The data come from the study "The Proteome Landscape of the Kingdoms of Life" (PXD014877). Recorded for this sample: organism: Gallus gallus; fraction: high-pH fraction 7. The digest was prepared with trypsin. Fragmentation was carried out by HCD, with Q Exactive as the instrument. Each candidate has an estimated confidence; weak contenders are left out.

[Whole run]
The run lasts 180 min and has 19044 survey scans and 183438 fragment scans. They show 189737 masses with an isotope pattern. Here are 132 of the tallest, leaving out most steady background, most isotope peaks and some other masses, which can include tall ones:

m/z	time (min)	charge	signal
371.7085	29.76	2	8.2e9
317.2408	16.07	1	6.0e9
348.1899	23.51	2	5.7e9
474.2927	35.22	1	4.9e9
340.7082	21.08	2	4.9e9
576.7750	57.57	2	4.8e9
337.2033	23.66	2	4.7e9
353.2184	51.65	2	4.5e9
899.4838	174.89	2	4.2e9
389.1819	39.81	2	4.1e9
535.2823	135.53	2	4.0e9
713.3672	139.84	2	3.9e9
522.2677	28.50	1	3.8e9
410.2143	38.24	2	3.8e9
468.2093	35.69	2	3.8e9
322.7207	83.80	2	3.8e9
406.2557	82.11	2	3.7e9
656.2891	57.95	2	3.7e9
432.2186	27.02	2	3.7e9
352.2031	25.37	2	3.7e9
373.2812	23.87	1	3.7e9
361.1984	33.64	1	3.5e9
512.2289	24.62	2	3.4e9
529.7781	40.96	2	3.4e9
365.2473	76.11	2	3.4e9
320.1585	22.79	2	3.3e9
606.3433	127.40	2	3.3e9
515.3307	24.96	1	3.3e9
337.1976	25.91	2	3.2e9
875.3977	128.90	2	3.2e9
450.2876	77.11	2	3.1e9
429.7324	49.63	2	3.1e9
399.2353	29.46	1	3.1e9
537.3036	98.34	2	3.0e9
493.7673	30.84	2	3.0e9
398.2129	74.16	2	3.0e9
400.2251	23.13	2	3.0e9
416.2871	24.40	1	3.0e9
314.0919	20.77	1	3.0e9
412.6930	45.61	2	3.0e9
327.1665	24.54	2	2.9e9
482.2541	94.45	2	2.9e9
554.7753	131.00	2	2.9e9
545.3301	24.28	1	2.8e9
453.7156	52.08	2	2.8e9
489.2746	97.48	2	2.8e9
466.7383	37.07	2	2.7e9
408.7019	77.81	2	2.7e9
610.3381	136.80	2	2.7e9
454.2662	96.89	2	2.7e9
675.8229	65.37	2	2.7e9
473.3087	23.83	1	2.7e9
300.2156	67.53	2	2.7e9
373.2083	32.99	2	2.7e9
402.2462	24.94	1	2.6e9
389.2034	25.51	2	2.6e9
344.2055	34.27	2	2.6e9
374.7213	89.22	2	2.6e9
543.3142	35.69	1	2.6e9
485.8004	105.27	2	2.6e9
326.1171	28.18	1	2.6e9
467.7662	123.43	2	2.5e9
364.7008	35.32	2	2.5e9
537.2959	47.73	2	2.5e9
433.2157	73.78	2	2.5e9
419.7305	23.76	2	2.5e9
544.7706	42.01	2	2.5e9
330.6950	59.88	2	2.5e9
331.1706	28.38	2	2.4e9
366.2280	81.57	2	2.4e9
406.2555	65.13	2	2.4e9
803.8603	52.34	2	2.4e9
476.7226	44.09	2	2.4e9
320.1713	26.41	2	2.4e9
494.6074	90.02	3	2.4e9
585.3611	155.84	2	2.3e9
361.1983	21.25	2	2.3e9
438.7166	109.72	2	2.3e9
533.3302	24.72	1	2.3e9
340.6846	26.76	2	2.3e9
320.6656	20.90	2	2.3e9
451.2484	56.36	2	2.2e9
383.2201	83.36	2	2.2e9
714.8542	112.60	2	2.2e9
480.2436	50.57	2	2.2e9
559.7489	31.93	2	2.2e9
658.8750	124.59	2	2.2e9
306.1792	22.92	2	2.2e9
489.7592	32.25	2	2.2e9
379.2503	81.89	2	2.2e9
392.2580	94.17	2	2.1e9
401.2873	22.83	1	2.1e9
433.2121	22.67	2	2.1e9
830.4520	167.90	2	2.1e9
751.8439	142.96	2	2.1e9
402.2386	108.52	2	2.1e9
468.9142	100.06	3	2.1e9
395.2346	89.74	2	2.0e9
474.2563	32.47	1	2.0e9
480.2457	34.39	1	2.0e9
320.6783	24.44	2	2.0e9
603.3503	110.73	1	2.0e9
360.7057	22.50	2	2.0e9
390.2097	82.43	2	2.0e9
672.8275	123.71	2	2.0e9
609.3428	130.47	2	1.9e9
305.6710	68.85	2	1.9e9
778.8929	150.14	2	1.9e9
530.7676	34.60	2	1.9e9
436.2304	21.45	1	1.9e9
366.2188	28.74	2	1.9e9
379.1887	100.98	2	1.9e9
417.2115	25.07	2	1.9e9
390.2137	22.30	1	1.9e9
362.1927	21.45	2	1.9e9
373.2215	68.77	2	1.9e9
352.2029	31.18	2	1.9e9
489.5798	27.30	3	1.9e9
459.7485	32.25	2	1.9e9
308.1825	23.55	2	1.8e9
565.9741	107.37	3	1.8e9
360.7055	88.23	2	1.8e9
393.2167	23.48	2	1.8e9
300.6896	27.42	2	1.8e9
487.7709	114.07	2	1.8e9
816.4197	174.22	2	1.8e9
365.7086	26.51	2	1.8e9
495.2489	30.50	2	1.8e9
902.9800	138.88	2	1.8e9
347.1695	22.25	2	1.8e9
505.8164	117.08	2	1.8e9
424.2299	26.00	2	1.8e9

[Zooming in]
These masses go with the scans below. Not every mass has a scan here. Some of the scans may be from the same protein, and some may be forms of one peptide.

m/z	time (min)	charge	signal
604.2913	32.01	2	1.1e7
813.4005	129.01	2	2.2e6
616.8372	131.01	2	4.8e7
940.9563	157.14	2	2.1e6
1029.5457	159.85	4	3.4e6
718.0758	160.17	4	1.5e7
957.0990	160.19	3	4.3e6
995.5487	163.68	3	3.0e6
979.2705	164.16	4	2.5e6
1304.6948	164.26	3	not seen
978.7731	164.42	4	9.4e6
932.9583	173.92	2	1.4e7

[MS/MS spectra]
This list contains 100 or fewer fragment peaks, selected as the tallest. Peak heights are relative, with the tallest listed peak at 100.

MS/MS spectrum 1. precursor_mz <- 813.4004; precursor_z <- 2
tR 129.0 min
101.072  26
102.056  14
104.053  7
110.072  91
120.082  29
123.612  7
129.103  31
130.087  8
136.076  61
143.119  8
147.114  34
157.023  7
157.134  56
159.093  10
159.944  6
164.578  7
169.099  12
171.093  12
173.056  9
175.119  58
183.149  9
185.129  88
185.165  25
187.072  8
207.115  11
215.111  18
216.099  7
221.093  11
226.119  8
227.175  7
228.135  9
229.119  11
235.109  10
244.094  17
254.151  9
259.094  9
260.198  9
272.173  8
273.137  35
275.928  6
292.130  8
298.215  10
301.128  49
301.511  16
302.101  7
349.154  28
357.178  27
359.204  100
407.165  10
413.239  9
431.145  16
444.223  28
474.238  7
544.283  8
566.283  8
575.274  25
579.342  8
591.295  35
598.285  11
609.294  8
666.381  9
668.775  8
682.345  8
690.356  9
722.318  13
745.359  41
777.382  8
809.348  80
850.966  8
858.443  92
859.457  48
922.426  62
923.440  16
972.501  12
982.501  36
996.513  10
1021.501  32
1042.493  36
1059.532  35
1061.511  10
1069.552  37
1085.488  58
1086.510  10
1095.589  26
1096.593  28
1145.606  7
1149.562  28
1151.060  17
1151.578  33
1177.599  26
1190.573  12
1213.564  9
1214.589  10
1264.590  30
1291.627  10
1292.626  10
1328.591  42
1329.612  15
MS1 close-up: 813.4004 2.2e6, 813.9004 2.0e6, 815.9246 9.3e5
Fragment annotation:
175.119 → y1 +R
359.204 → y3 +PS
474.238 → y4 +D
575.274 → y5 +T
722.318 → y6 +M[+15.9949]
809.348 → y7 +S
922.426 → y8 +L
1085.488 → y9 +Y
1213.564 → y10 +Q
1328.591 → y11 +D
185.129 → b2 +AL
298.215 → b3 +L
413.239 → b4 +D
1021.501 → y9-CH4SO
1149.562 → y10-CH4SO
598.285 → y10-H2O²⁺
1264.590 → y11-CH4SO
157.134 → a2
357.178 → LDQ internal
101.072 → imm Q
104.053 → imm M
136.076 → imm Y
Potential peptides:
1) ALLDQYLSM[+15.9949]TDPSR | 0.90
From: Serine/threonine-protein phosphatase 4 regulatory subunit 1 (PPP4R1, A0A8V0XCW9)

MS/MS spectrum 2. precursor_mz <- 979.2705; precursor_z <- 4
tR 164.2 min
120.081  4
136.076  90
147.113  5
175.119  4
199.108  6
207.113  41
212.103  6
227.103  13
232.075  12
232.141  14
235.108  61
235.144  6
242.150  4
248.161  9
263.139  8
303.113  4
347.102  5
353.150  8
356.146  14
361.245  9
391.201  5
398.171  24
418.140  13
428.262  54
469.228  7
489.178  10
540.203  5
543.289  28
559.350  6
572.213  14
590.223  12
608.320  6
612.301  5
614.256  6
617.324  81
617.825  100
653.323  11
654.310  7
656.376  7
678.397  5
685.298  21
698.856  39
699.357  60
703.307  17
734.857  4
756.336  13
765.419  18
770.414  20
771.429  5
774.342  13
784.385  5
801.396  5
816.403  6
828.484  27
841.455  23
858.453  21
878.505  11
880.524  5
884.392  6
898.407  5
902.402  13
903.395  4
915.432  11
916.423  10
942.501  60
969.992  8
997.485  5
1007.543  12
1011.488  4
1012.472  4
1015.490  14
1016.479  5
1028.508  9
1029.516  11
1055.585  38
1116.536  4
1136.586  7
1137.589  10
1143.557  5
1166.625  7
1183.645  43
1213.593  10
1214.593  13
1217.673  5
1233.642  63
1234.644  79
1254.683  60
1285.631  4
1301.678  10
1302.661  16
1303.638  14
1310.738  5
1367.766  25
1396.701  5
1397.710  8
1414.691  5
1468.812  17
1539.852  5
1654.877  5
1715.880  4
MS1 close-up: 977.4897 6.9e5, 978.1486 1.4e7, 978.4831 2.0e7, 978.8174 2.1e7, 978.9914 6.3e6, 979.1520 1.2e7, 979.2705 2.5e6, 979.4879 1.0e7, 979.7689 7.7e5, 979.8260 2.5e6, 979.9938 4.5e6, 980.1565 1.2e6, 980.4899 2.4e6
Fragment annotation: -
Potential peptides: not identified

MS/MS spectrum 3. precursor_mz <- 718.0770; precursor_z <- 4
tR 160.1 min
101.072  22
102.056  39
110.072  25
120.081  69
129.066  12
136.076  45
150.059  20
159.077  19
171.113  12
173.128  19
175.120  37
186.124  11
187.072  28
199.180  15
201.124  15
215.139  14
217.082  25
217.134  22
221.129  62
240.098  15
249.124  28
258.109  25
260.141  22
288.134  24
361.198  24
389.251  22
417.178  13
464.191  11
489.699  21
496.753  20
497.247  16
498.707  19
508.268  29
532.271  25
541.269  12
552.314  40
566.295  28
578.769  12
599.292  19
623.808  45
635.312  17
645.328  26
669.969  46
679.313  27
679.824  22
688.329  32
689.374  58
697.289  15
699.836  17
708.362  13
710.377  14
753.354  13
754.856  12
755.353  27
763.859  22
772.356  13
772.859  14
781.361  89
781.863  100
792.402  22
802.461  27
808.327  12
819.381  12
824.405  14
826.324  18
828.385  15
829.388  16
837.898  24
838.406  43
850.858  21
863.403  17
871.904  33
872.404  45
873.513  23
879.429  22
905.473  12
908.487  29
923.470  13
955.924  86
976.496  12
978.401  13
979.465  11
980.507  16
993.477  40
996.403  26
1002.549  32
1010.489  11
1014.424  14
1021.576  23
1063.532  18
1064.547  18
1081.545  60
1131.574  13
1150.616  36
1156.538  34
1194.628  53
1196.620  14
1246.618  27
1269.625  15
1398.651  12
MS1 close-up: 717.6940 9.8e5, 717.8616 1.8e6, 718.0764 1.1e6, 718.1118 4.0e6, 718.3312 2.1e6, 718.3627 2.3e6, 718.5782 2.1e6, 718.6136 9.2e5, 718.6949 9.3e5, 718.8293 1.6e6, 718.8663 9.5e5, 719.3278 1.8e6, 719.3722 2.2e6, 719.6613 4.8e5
Fragment annotation:
175.120 → y1 +R
361.198 → y2 +W
508.268 → y3 +F
645.328 → y4 +H
792.402 → y5 +F
879.429 → y6 +S
993.477 → y7 +N
497.247 → y7²⁺
1156.538 → y8 +Y
578.769 → y8²⁺
1269.625 → y9 +L
635.312 → y9²⁺
1398.651 → y10 +E
699.836 → y10²⁺
763.859 → y11²⁺ +Q
828.385 → y12²⁺ +E
871.904 → y13²⁺ +S
258.109 → b3 +EAG
697.289 → b7
826.324 → b8 +E
464.191 → b9²⁺ +T
1014.424 → b10 +S
754.856 → y11-H2O²⁺
755.353 → y11-NH3²⁺
819.381 → y12-H2O²⁺
863.403 → y13-NH3²⁺
240.098 → b3-H2O
808.327 → b8-H2O
996.403 → b10-H2O
498.707 → b10-H2O²⁺
102.056 → a1
101.072 → imm Q
110.072 → imm H
120.081 → imm F
136.076 → imm Y
872.404 → y13²⁺ 13C
Potential peptides:
1) EAGHSSQETSLSEQELYNSFHFWR | 0.99
From: Serine/threonine-protein phosphatase 4 regulatory subunit 1 (PPP4R1, A0A8V0XCW9)

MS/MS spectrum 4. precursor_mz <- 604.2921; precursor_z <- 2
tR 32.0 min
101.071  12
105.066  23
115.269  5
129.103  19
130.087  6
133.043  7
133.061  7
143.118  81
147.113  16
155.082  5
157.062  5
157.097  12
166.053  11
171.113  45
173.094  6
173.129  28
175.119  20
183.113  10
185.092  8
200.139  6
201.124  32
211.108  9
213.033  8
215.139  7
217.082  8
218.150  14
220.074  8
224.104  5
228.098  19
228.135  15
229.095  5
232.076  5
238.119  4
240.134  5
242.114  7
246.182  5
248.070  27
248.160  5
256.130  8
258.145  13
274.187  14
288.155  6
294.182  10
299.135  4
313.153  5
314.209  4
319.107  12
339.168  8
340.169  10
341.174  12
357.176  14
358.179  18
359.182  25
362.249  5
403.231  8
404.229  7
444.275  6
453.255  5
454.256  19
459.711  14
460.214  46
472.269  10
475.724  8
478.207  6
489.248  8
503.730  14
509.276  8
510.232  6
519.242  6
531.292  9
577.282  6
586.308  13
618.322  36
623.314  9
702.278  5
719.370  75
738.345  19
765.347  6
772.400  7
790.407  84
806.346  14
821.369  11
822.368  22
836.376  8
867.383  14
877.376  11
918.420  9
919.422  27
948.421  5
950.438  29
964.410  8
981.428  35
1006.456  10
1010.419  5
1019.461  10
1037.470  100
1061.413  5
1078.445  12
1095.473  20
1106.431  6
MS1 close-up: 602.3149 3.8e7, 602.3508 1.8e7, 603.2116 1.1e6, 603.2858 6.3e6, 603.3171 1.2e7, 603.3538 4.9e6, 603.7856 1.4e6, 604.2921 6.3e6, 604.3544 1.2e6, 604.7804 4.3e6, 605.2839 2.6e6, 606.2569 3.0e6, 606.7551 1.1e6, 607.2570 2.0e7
Fragment annotation:
175.119 → y1 +R
274.187 → y2 +V
403.231 → y3 +E
531.292 → y4 +Q
618.322 → y5 +S
719.370 → y6 +T
790.407 → y7 +A
950.438 → y8 +C[+57.0215]
475.724 → y8²⁺
1037.470 → y9 +S
519.242 → y9²⁺
171.113 → b2 +AV
258.145 → b3 +S
772.400 → y7-H2O
1019.461 → y9-H2O
510.232 → y9-H2O²⁺
240.134 → b3-H2O
143.118 → a2
319.107 → SC[+57.0215]A internal
339.168 → QEV-H2O internal
357.176 → QEV internal
101.071 → imm Q
133.043 → imm C(cam)
Potential peptides:
1) AVSC[+57.0215]ATSQEVR | 0.99
From: Serine/threonine-protein phosphatase 4 regulatory subunit 1 (PPP4R1, A0A8V0XCW9)

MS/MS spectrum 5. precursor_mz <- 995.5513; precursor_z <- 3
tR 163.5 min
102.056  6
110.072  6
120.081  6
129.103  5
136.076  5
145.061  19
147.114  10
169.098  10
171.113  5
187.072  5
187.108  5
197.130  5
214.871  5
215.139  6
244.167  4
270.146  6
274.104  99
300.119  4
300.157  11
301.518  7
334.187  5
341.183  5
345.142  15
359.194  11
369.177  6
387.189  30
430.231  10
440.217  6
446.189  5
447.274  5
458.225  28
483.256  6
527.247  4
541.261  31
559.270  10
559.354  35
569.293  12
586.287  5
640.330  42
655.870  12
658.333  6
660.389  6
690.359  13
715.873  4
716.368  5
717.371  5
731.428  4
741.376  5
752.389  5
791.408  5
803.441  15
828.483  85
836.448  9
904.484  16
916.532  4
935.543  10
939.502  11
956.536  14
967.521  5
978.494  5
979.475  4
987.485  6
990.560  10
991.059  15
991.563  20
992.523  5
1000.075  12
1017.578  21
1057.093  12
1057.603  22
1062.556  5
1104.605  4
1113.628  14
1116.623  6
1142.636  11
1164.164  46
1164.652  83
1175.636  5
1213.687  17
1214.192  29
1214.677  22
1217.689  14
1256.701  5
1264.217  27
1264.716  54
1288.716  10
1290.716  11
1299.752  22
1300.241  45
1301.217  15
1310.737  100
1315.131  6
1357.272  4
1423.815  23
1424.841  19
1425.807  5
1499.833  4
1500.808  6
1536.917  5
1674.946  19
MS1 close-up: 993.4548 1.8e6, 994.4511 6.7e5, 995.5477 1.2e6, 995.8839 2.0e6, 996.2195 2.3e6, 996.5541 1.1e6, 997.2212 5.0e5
Fragment annotation:
147.114 → y1 +K
559.354 → y5
660.389 → y6 +T
731.428 → y7 +A
828.483 → y8 +P
956.536 → y9 +Q
1142.636 → y11 +SV
1213.687 → y12 +A
1310.737 → y13 +P
655.870 → y13²⁺
1423.815 → y14 +I
1536.917 → y15 +I
935.543 → y18²⁺ +PVH
1057.093 → y20²⁺ +DQ
1113.628 → y21²⁺ +I
1164.164 → y22²⁺ +T
1264.217 → y24²⁺ +TV
1299.752 → y25²⁺ +A
145.061 → b2 +SG
274.104 → b3 +E
387.189 → b4 +I
458.225 → b5 +A
559.270 → b6 +T
658.333 → b7 +V
987.485 → b10 +TID
129.103 → y1-H2O
939.502 → y9-NH3
990.560 → y19-H2O²⁺
991.059 → y19-NH3²⁺
1104.605 → y21-H2O²⁺
1290.716 → y25-H2O²⁺
369.177 → b4-H2O
440.217 → b5-H2O
541.261 → b6-H2O
640.330 → b7-H2O
741.376 → b8-H2O
715.873 → b14-H2O²⁺
716.368 → b14-NH3²⁺
359.194 → a4
430.231 → a5
169.098 → PA internal
187.072 → GE internal
187.108 → SV internal
197.130 → PV internal
215.139 → TI internal
270.146 → PAT internal
300.157 → GEI internal
334.187 → PVH internal
447.274 → PVHI internal
483.256 → PASVQ internal
569.293 → PATPTT internal
102.056 → imm E
110.072 → imm H
991.563 → y19-NH3²⁺ 13C
1057.603 → y20²⁺ 13C
1264.716 → y24²⁺ 13C
Potential peptides:
1) SGEIATVTIDQPVHIIPASVQPATPTTIK | 0.99
From: GA-binding protein alpha chain (GABPA, Q5ZJ46)

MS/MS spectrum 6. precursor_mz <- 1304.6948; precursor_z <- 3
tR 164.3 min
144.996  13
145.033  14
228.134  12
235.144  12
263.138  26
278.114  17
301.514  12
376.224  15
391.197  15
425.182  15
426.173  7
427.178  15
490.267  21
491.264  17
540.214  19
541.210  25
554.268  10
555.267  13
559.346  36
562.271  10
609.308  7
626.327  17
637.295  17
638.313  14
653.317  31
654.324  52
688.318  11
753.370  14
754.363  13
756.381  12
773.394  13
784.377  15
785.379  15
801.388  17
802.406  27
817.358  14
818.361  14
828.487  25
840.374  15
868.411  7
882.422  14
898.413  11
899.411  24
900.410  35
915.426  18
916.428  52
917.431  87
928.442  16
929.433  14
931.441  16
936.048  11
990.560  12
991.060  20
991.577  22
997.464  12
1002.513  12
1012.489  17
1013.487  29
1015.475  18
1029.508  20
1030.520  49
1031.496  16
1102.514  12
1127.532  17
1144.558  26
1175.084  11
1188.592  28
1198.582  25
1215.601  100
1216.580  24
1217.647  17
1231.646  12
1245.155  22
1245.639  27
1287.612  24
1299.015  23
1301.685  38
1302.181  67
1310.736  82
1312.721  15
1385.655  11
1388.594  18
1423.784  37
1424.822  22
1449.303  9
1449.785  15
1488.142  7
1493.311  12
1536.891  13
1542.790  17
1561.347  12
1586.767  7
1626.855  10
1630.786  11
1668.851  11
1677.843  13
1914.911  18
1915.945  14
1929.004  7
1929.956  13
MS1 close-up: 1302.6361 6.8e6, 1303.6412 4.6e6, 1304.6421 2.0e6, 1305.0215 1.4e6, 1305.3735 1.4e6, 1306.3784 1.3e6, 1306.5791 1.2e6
Compared with scan 5, the neutral mass is about 927.43 Da heavier. Recurring here: that scan's y5, y8, y13 and y15. Moved by the same mass: scan 5's b5 to 1385.655 (b13 here), b10 to 1914.911 (b18 here).
Fragment annotation:
559.346 → y5
828.487 → y8 +PAT
1310.736 → y13
1536.891 → y15 +II
1449.303 → y28²⁺
1561.347 → y30²⁺ +HS
263.138 → b2 +YV
376.224 → b3 +L
928.442 → b8
1015.475 → b9 +S
1385.655 → b13
1914.911 → b18
1188.592 → b22²⁺
1245.155 → b23²⁺ +I
1301.685 → b24²⁺ +I
1542.790 → b29²⁺
1626.855 → b31²⁺ +PA
990.560 → y19-H2O²⁺
991.060 → y19-NH3²⁺
773.394 → b7-H2O
997.464 → b9-H2O
784.377 → b15-H2O²⁺
1668.851 → b16-H2O
1013.487 → b19-NH3²⁺
235.144 → a2
1299.015 → p-NH3³⁺
1302.181 → b24²⁺ 13C
Potential peptides:
1) YVLASQEHSGEIATVTIDQPVHIIPASVQPATPTTIK | 0.90
From: GA-binding protein alpha chain (GABPA, Q5ZJ46)

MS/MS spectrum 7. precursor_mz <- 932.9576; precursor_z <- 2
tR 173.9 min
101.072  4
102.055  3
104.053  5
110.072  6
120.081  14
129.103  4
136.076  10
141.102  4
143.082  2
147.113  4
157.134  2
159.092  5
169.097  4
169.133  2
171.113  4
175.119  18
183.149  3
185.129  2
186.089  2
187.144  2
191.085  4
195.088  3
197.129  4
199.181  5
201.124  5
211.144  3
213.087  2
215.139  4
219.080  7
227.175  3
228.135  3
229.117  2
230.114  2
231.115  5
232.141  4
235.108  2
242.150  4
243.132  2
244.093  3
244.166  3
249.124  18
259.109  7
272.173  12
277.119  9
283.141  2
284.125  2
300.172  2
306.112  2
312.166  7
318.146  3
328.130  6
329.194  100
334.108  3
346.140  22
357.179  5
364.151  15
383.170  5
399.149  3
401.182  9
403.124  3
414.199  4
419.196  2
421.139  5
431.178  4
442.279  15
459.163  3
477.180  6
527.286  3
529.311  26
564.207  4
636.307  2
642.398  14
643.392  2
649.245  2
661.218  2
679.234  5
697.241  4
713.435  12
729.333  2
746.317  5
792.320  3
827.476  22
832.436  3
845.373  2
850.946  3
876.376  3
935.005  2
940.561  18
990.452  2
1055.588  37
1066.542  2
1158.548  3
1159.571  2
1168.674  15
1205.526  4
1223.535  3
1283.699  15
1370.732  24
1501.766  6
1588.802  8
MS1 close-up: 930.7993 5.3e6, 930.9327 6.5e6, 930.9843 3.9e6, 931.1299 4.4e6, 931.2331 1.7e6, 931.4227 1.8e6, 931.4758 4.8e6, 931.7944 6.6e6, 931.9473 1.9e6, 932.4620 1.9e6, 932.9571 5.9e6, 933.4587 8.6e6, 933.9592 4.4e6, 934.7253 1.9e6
Fragment annotation:
175.119 → y1 +R
232.141 → y2 +G
329.194 → y3 +P
442.279 → y4 +I
529.311 → y5 +S
642.398 → y6 +L
713.435 → y7 +A
827.476 → y8 +N
940.561 → y9 +L
1055.588 → y10 +D
1168.674 → y11 +I
1283.699 → y12 +D
1370.732 → y13 +S
1501.766 → y14 +M
1588.802 → y15 +S
277.119 → b2 +EF
364.151 → b3 +S
1223.535 → b11
312.166 → y3-NH3
259.109 → b2-H2O
346.140 → b3-H2O
477.180 → b4-H2O
564.207 → b5-H2O
679.234 → b6-H2O
792.320 → b7-H2O
1205.526 → b11-H2O
102.055 → a1
249.124 → a2
157.134 → AL-CO internal
183.149 → IP-CO internal
185.129 → AL internal
186.089 → NA internal
191.085 → SM-CO internal
201.124 → LS internal
211.144 → IP internal
219.080 → SM internal
228.135 → LN internal
229.117 → DI internal
235.108 → FS internal
306.112 → SMS internal
334.108 → MSD internal
414.199 → DLNA internal
421.139 → SMSD internal
431.178 → SDID internal
104.053 → imm M
120.081 → imm F
Potential peptides:
1) EFSMSDIDLNALSIPGR | 0.99
From: GA-binding protein alpha chain (GABPA, Q5ZJ46)

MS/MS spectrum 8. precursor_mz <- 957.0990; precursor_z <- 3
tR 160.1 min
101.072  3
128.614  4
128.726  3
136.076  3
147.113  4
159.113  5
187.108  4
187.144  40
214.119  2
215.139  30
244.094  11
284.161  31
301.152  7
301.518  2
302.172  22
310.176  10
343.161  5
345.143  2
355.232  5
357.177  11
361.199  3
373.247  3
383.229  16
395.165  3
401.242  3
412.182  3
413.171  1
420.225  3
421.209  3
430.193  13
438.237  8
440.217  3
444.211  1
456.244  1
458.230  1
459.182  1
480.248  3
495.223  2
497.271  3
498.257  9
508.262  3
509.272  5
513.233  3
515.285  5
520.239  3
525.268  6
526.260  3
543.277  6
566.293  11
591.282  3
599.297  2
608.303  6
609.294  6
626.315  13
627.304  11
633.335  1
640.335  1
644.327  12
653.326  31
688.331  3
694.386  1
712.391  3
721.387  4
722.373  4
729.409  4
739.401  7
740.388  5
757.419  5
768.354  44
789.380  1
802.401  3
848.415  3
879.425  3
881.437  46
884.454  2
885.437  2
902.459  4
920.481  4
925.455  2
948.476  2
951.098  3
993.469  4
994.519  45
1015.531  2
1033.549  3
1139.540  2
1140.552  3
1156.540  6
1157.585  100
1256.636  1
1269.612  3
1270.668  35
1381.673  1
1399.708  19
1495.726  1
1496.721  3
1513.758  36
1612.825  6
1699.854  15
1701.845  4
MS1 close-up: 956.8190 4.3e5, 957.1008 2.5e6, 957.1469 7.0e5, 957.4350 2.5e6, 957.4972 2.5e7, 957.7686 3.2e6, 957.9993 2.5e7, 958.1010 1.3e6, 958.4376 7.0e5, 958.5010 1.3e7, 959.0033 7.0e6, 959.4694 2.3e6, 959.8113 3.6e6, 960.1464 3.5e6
The same neutral mass as scan 3, at another charge and at about the same time. Shared peaks include scan 3's y2, y3, y6, y7, y8 and y9.
Fragment annotation:
361.199 → y2 +WR
508.262 → y3 +F
879.425 → y6 +SFH
440.217 → y6²⁺
993.469 → y7 +N
1156.540 → y8 +Y
1269.612 → y9 +L
395.165 → b4
626.315 → y9-H2O²⁺
951.098 → p-H2O³⁺
101.072 → imm Q
136.076 → imm Y
Potential peptides:
1) EAGHSSQETSLSEQELYNSFHFWR | 0.90
From: Serine/threonine-protein phosphatase 4 regulatory subunit 1 (PPP4R1, A0A8V0XCW9)
Likely co-fragmented peptide: TLSVNEIYLLDSGAQYK [z=2] - y1 147.113, b2 215.139, b3 302.172, y2 310.176, b4 401.242, y3 438.237, y4 509.272, b5 515.285, y5 566.293, b6 644.327, y6 653.326, y7 768.354, y8 881.437, y9 994.519, b9 1033.549, y10 1157.585, y11 1270.668, y12 1399.708, y13 1513.758, y14 1612.825, y15 1699.854

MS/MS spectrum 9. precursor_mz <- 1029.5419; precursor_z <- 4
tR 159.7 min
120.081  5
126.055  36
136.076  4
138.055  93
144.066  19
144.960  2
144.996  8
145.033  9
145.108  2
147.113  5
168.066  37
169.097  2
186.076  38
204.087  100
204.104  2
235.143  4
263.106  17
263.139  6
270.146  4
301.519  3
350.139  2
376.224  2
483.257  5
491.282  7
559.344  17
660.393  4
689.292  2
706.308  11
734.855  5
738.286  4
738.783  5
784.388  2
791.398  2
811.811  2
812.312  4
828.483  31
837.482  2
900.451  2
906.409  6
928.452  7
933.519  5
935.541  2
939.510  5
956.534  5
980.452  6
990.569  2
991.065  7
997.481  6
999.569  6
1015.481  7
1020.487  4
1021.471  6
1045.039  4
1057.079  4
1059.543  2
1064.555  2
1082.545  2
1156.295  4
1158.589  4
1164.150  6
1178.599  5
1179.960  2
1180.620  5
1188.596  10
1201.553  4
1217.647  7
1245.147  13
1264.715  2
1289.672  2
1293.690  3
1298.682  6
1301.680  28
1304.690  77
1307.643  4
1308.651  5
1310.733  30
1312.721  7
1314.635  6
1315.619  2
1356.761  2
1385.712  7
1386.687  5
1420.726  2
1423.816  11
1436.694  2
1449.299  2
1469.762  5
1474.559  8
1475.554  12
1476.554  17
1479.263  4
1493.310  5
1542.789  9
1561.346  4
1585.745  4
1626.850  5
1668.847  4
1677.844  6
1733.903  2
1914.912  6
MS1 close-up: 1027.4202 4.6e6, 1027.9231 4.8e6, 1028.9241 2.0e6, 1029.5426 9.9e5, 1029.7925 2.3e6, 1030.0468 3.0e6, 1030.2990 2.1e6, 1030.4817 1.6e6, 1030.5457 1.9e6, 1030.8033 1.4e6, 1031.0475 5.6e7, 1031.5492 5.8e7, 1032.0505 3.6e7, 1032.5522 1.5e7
Fragment annotation:
147.113 → y1 +K
559.344 → y5
660.393 → y6 +T
828.483 → y8 +PA
956.534 → y9 +Q
1310.733 → y13
1423.816 → y14 +I
837.482 → y16²⁺ +HI
935.541 → y18²⁺ +PV
999.569 → y19²⁺ +Q
1057.079 → y20²⁺ +D
1164.150 → y22²⁺ +TI
1449.299 → y28²⁺
1561.346 → y30²⁺ +HS
263.139 → b2 +YV
376.224 → b3 +L
791.398 → b7
928.452 → b8 +H
1015.481 → b9 +S
1201.553 → b11 +GE
1314.635 → b12 +I
900.451 → b17²⁺
1188.596 → b22²⁺
1245.147 → b23²⁺ +I
1301.680 → b24²⁺ +I
1385.712 → b26²⁺ +PA
1542.789 → b29²⁺ +SVQ
1626.850 → b31²⁺ +PA
939.510 → y9-NH3
1293.690 → y13-NH3
990.569 → y19-H2O²⁺
991.065 → y19-NH3²⁺
997.481 → b9-H2O
734.855 → b14-H2O²⁺
784.388 → b15-H2O²⁺
1668.847 → b16-H2O
1420.726 → b27-NH3²⁺
1469.762 → b28-H2O²⁺
235.143 → a2
138.055 → ox HexNAc fragment
144.066 → ox HexNAc fragment
168.066 → ox HexNAc-2H2O
186.076 → ox HexNAc-H2O
204.087 → ox HexNAc
1304.690 → Y0³⁺
169.097 → PA internal
270.146 → PAT internal
483.257 → PASVQ internal
136.076 → imm Y
Potential peptides:
1) YVLASQEHSGEIATVTIDQPVHIIPASVQPATPTTIK, carrying O-linked sugar of composition HexNAc1 (+203.079 Da) at an undetermined site | 0.90
From: GA-binding protein alpha chain (GABPA, Q5ZJ46)

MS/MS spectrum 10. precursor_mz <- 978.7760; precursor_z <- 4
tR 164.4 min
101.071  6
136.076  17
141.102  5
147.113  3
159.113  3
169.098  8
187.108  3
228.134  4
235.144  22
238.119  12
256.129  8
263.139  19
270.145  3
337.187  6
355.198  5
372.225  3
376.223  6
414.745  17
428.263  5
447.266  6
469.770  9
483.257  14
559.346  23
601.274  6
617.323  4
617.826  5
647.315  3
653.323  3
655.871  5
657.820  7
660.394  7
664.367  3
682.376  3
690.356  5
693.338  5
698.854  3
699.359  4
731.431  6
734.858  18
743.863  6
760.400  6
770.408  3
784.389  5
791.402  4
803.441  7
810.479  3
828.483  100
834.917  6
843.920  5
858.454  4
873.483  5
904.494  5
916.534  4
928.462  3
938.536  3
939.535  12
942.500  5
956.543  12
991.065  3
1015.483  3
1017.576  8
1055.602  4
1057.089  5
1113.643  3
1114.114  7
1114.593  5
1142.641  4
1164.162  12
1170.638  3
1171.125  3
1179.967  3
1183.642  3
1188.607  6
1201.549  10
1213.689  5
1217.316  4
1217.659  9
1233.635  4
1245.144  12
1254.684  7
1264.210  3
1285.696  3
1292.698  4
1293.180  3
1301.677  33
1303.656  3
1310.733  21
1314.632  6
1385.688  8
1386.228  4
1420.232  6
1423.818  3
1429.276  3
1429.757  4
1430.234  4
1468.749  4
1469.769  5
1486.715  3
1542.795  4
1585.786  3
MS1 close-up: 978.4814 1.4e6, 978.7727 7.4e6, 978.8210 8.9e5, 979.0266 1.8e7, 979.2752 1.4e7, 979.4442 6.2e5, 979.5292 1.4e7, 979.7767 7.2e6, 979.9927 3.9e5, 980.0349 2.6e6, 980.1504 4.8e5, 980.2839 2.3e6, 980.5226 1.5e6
The same neutral mass as scan 6, in a different charge state and at about the same time. The peaks in common include that scan's b9, b22²⁺, b23²⁺, b24²⁺, b29²⁺, y5, y8 and y13.
Fragment annotation:
147.113 → y1 +K
559.346 → y5
660.394 → y6 +T
731.431 → y7 +A
828.483 → y8 +P
414.745 → y8²⁺
956.543 → y9 +Q
1055.602 → y10 +V
1142.641 → y11 +S
1213.689 → y12 +A
1310.733 → y13 +P
655.871 → y13²⁺
1423.818 → y14 +I
1057.089 → y20²⁺
1164.162 → y22²⁺ +TI
1264.210 → y24²⁺ +TV
1217.316 → y35³⁺
263.139 → b2 +YV
376.223 → b3 +L
791.402 → b7
928.462 → b8 +H
1015.483 → b9 +S
1201.549 → b11 +GE
601.274 → b11²⁺
1314.632 → b12 +I
657.820 → b12²⁺
693.338 → b13²⁺ +A
1486.715 → b14 +T
743.863 → b14²⁺
1585.786 → b15 +V
843.920 → b16²⁺ +T
1188.607 → b22²⁺
1245.144 → b23²⁺ +I
1301.677 → b24²⁺ +I
1542.795 → b29²⁺
810.479 → y8-H2O
938.536 → y9-H2O
469.770 → y9-H2O²⁺
991.065 → y19-NH3²⁺
734.858 → b14-H2O²⁺
784.389 → b15-H2O²⁺
834.917 → b16-H2O²⁺
1293.180 → b24-NH3²⁺
1420.232 → b27-H2O²⁺
1469.769 → b28-H2O²⁺
235.144 → a2
141.102 → PA-CO internal
159.113 → SV-CO internal
169.098 → PA internal
187.108 → SV internal
228.134 → VQ internal
238.119 → PAS-H2O internal
256.129 → PAS internal
270.145 → PAT internal
355.198 → PASV internal
483.257 → PASVQ internal
101.071 → imm Q
136.076 → imm Y
1217.659 → y35³⁺ 13C
Potential peptides:
1) YVLASQEHSGEIATVTIDQPVHIIPASVQPATPTTIK | 0.99
From: GA-binding protein alpha chain (GABPA, Q5ZJ46)
Likely co-fragmented peptide: AC[+57.0215]ADATLAQITANIDPVGR [z=2] - y4 428.263, y9 942.500, y11 1183.642, y12 1254.684

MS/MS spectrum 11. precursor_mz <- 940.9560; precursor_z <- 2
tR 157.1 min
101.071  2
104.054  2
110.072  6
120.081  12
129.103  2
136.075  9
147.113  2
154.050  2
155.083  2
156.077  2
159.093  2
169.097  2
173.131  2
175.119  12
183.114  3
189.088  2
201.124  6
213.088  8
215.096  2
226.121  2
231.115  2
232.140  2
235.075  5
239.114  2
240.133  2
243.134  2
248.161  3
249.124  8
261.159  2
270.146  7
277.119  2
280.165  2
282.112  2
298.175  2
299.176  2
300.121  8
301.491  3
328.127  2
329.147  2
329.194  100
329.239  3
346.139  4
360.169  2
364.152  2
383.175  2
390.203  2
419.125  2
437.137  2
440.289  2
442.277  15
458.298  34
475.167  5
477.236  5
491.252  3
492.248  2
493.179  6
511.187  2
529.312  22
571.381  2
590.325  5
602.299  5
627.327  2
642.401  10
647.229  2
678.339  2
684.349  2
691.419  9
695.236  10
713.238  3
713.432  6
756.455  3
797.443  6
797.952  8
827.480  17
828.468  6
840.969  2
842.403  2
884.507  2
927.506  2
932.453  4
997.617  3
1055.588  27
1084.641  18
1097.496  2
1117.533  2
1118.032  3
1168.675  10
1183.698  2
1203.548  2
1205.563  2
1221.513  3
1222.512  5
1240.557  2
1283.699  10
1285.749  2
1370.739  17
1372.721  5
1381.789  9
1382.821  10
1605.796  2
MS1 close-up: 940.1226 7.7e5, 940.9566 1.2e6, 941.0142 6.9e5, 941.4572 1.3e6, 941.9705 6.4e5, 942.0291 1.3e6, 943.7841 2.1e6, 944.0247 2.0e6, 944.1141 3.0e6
Relative to scan 7, the neutral mass is about 16.00 Da heavier. Shared peaks include scan 7's y5, y6, y7, y8, y10, y11, y12 and y13.
Fragment annotation:
175.119 → y1 +R
232.140 → y2 +G
329.194 → y3 +P
442.277 → y4 +I
529.312 → y5 +S
642.401 → y6 +L
713.432 → y7 +A
827.480 → y8 +N
1055.588 → y10 +DL
1168.675 → y11 +I
1283.699 → y12 +D
1370.739 → y13 +S
277.119 → b2 +EF
364.152 → b3 +S
511.187 → b4 +M[+15.9949]
713.238 → b6 +SD
346.139 → b3-H2O
493.179 → b4-H2O
695.236 → b6-H2O
1221.513 → b11-H2O
1222.512 → b11-NH3
249.124 → a2
932.453 → p-NH3²⁺
155.083 → PG internal
173.131 → LS-CO internal
183.114 → LS-H2O internal
201.124 → LS internal
235.075 → SM[+15.9949] internal
280.165 → SIP-H2O internal
298.175 → SIP internal
437.137 → SM[+15.9949]SD internal
104.054 → imm M
120.081 → imm F
Potential peptides:
1) EFSM[+15.9949]SDIDLNALSIPGR | 0.99
From: GA-binding protein alpha chain (GABPA, Q5ZJ46)

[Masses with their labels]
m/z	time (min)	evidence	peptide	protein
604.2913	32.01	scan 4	AVSC[+57.0215]ATSQEVR	PPP4R1
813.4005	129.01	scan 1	ALLDQYLSM[+15.9949]TDPSR	PPP4R1
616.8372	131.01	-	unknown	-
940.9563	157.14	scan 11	EFSM[+15.9949]SDIDLNALSIPGR	GABPA
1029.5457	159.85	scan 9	YVLASQEHSGEIATVTIDQPVHIIPASVQPATPTTIK with O-linked sugar of composition HexNAc1 (+203.079 Da) (unlocalised)	GABPA
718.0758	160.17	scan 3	EAGHSSQETSLSEQELYNSFHFWR	PPP4R1
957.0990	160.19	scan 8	EAGHSSQETSLSEQELYNSFHFWR	PPP4R1
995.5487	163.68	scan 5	SGEIATVTIDQPVHIIPASVQPATPTTIK	GABPA
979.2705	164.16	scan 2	unknown	-
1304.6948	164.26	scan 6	YVLASQEHSGEIATVTIDQPVHIIPASVQPATPTTIK	GABPA
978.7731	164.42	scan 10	YVLASQEHSGEIATVTIDQPVHIIPASVQPATPTTIK	GABPA
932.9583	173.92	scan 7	EFSMSDIDLNALSIPGR	GABPA

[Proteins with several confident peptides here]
- Scans 1, 3, 4 and 8: 3 peptides of Serine/threonine-protein phosphatase 4 regulatory subunit 1 (PPP4R1, A0A8V0XCW9). These scans cover residues 348-358, 509-532 and 689-702 of its 1019 residues.
- Scans 5, 6, 7, 9, 10 and 11: 3 peptides of GA-binding protein alpha chain (GABPA, Q5ZJ46). These scans cover residues 204-220 and 250-286 of its 455 residues.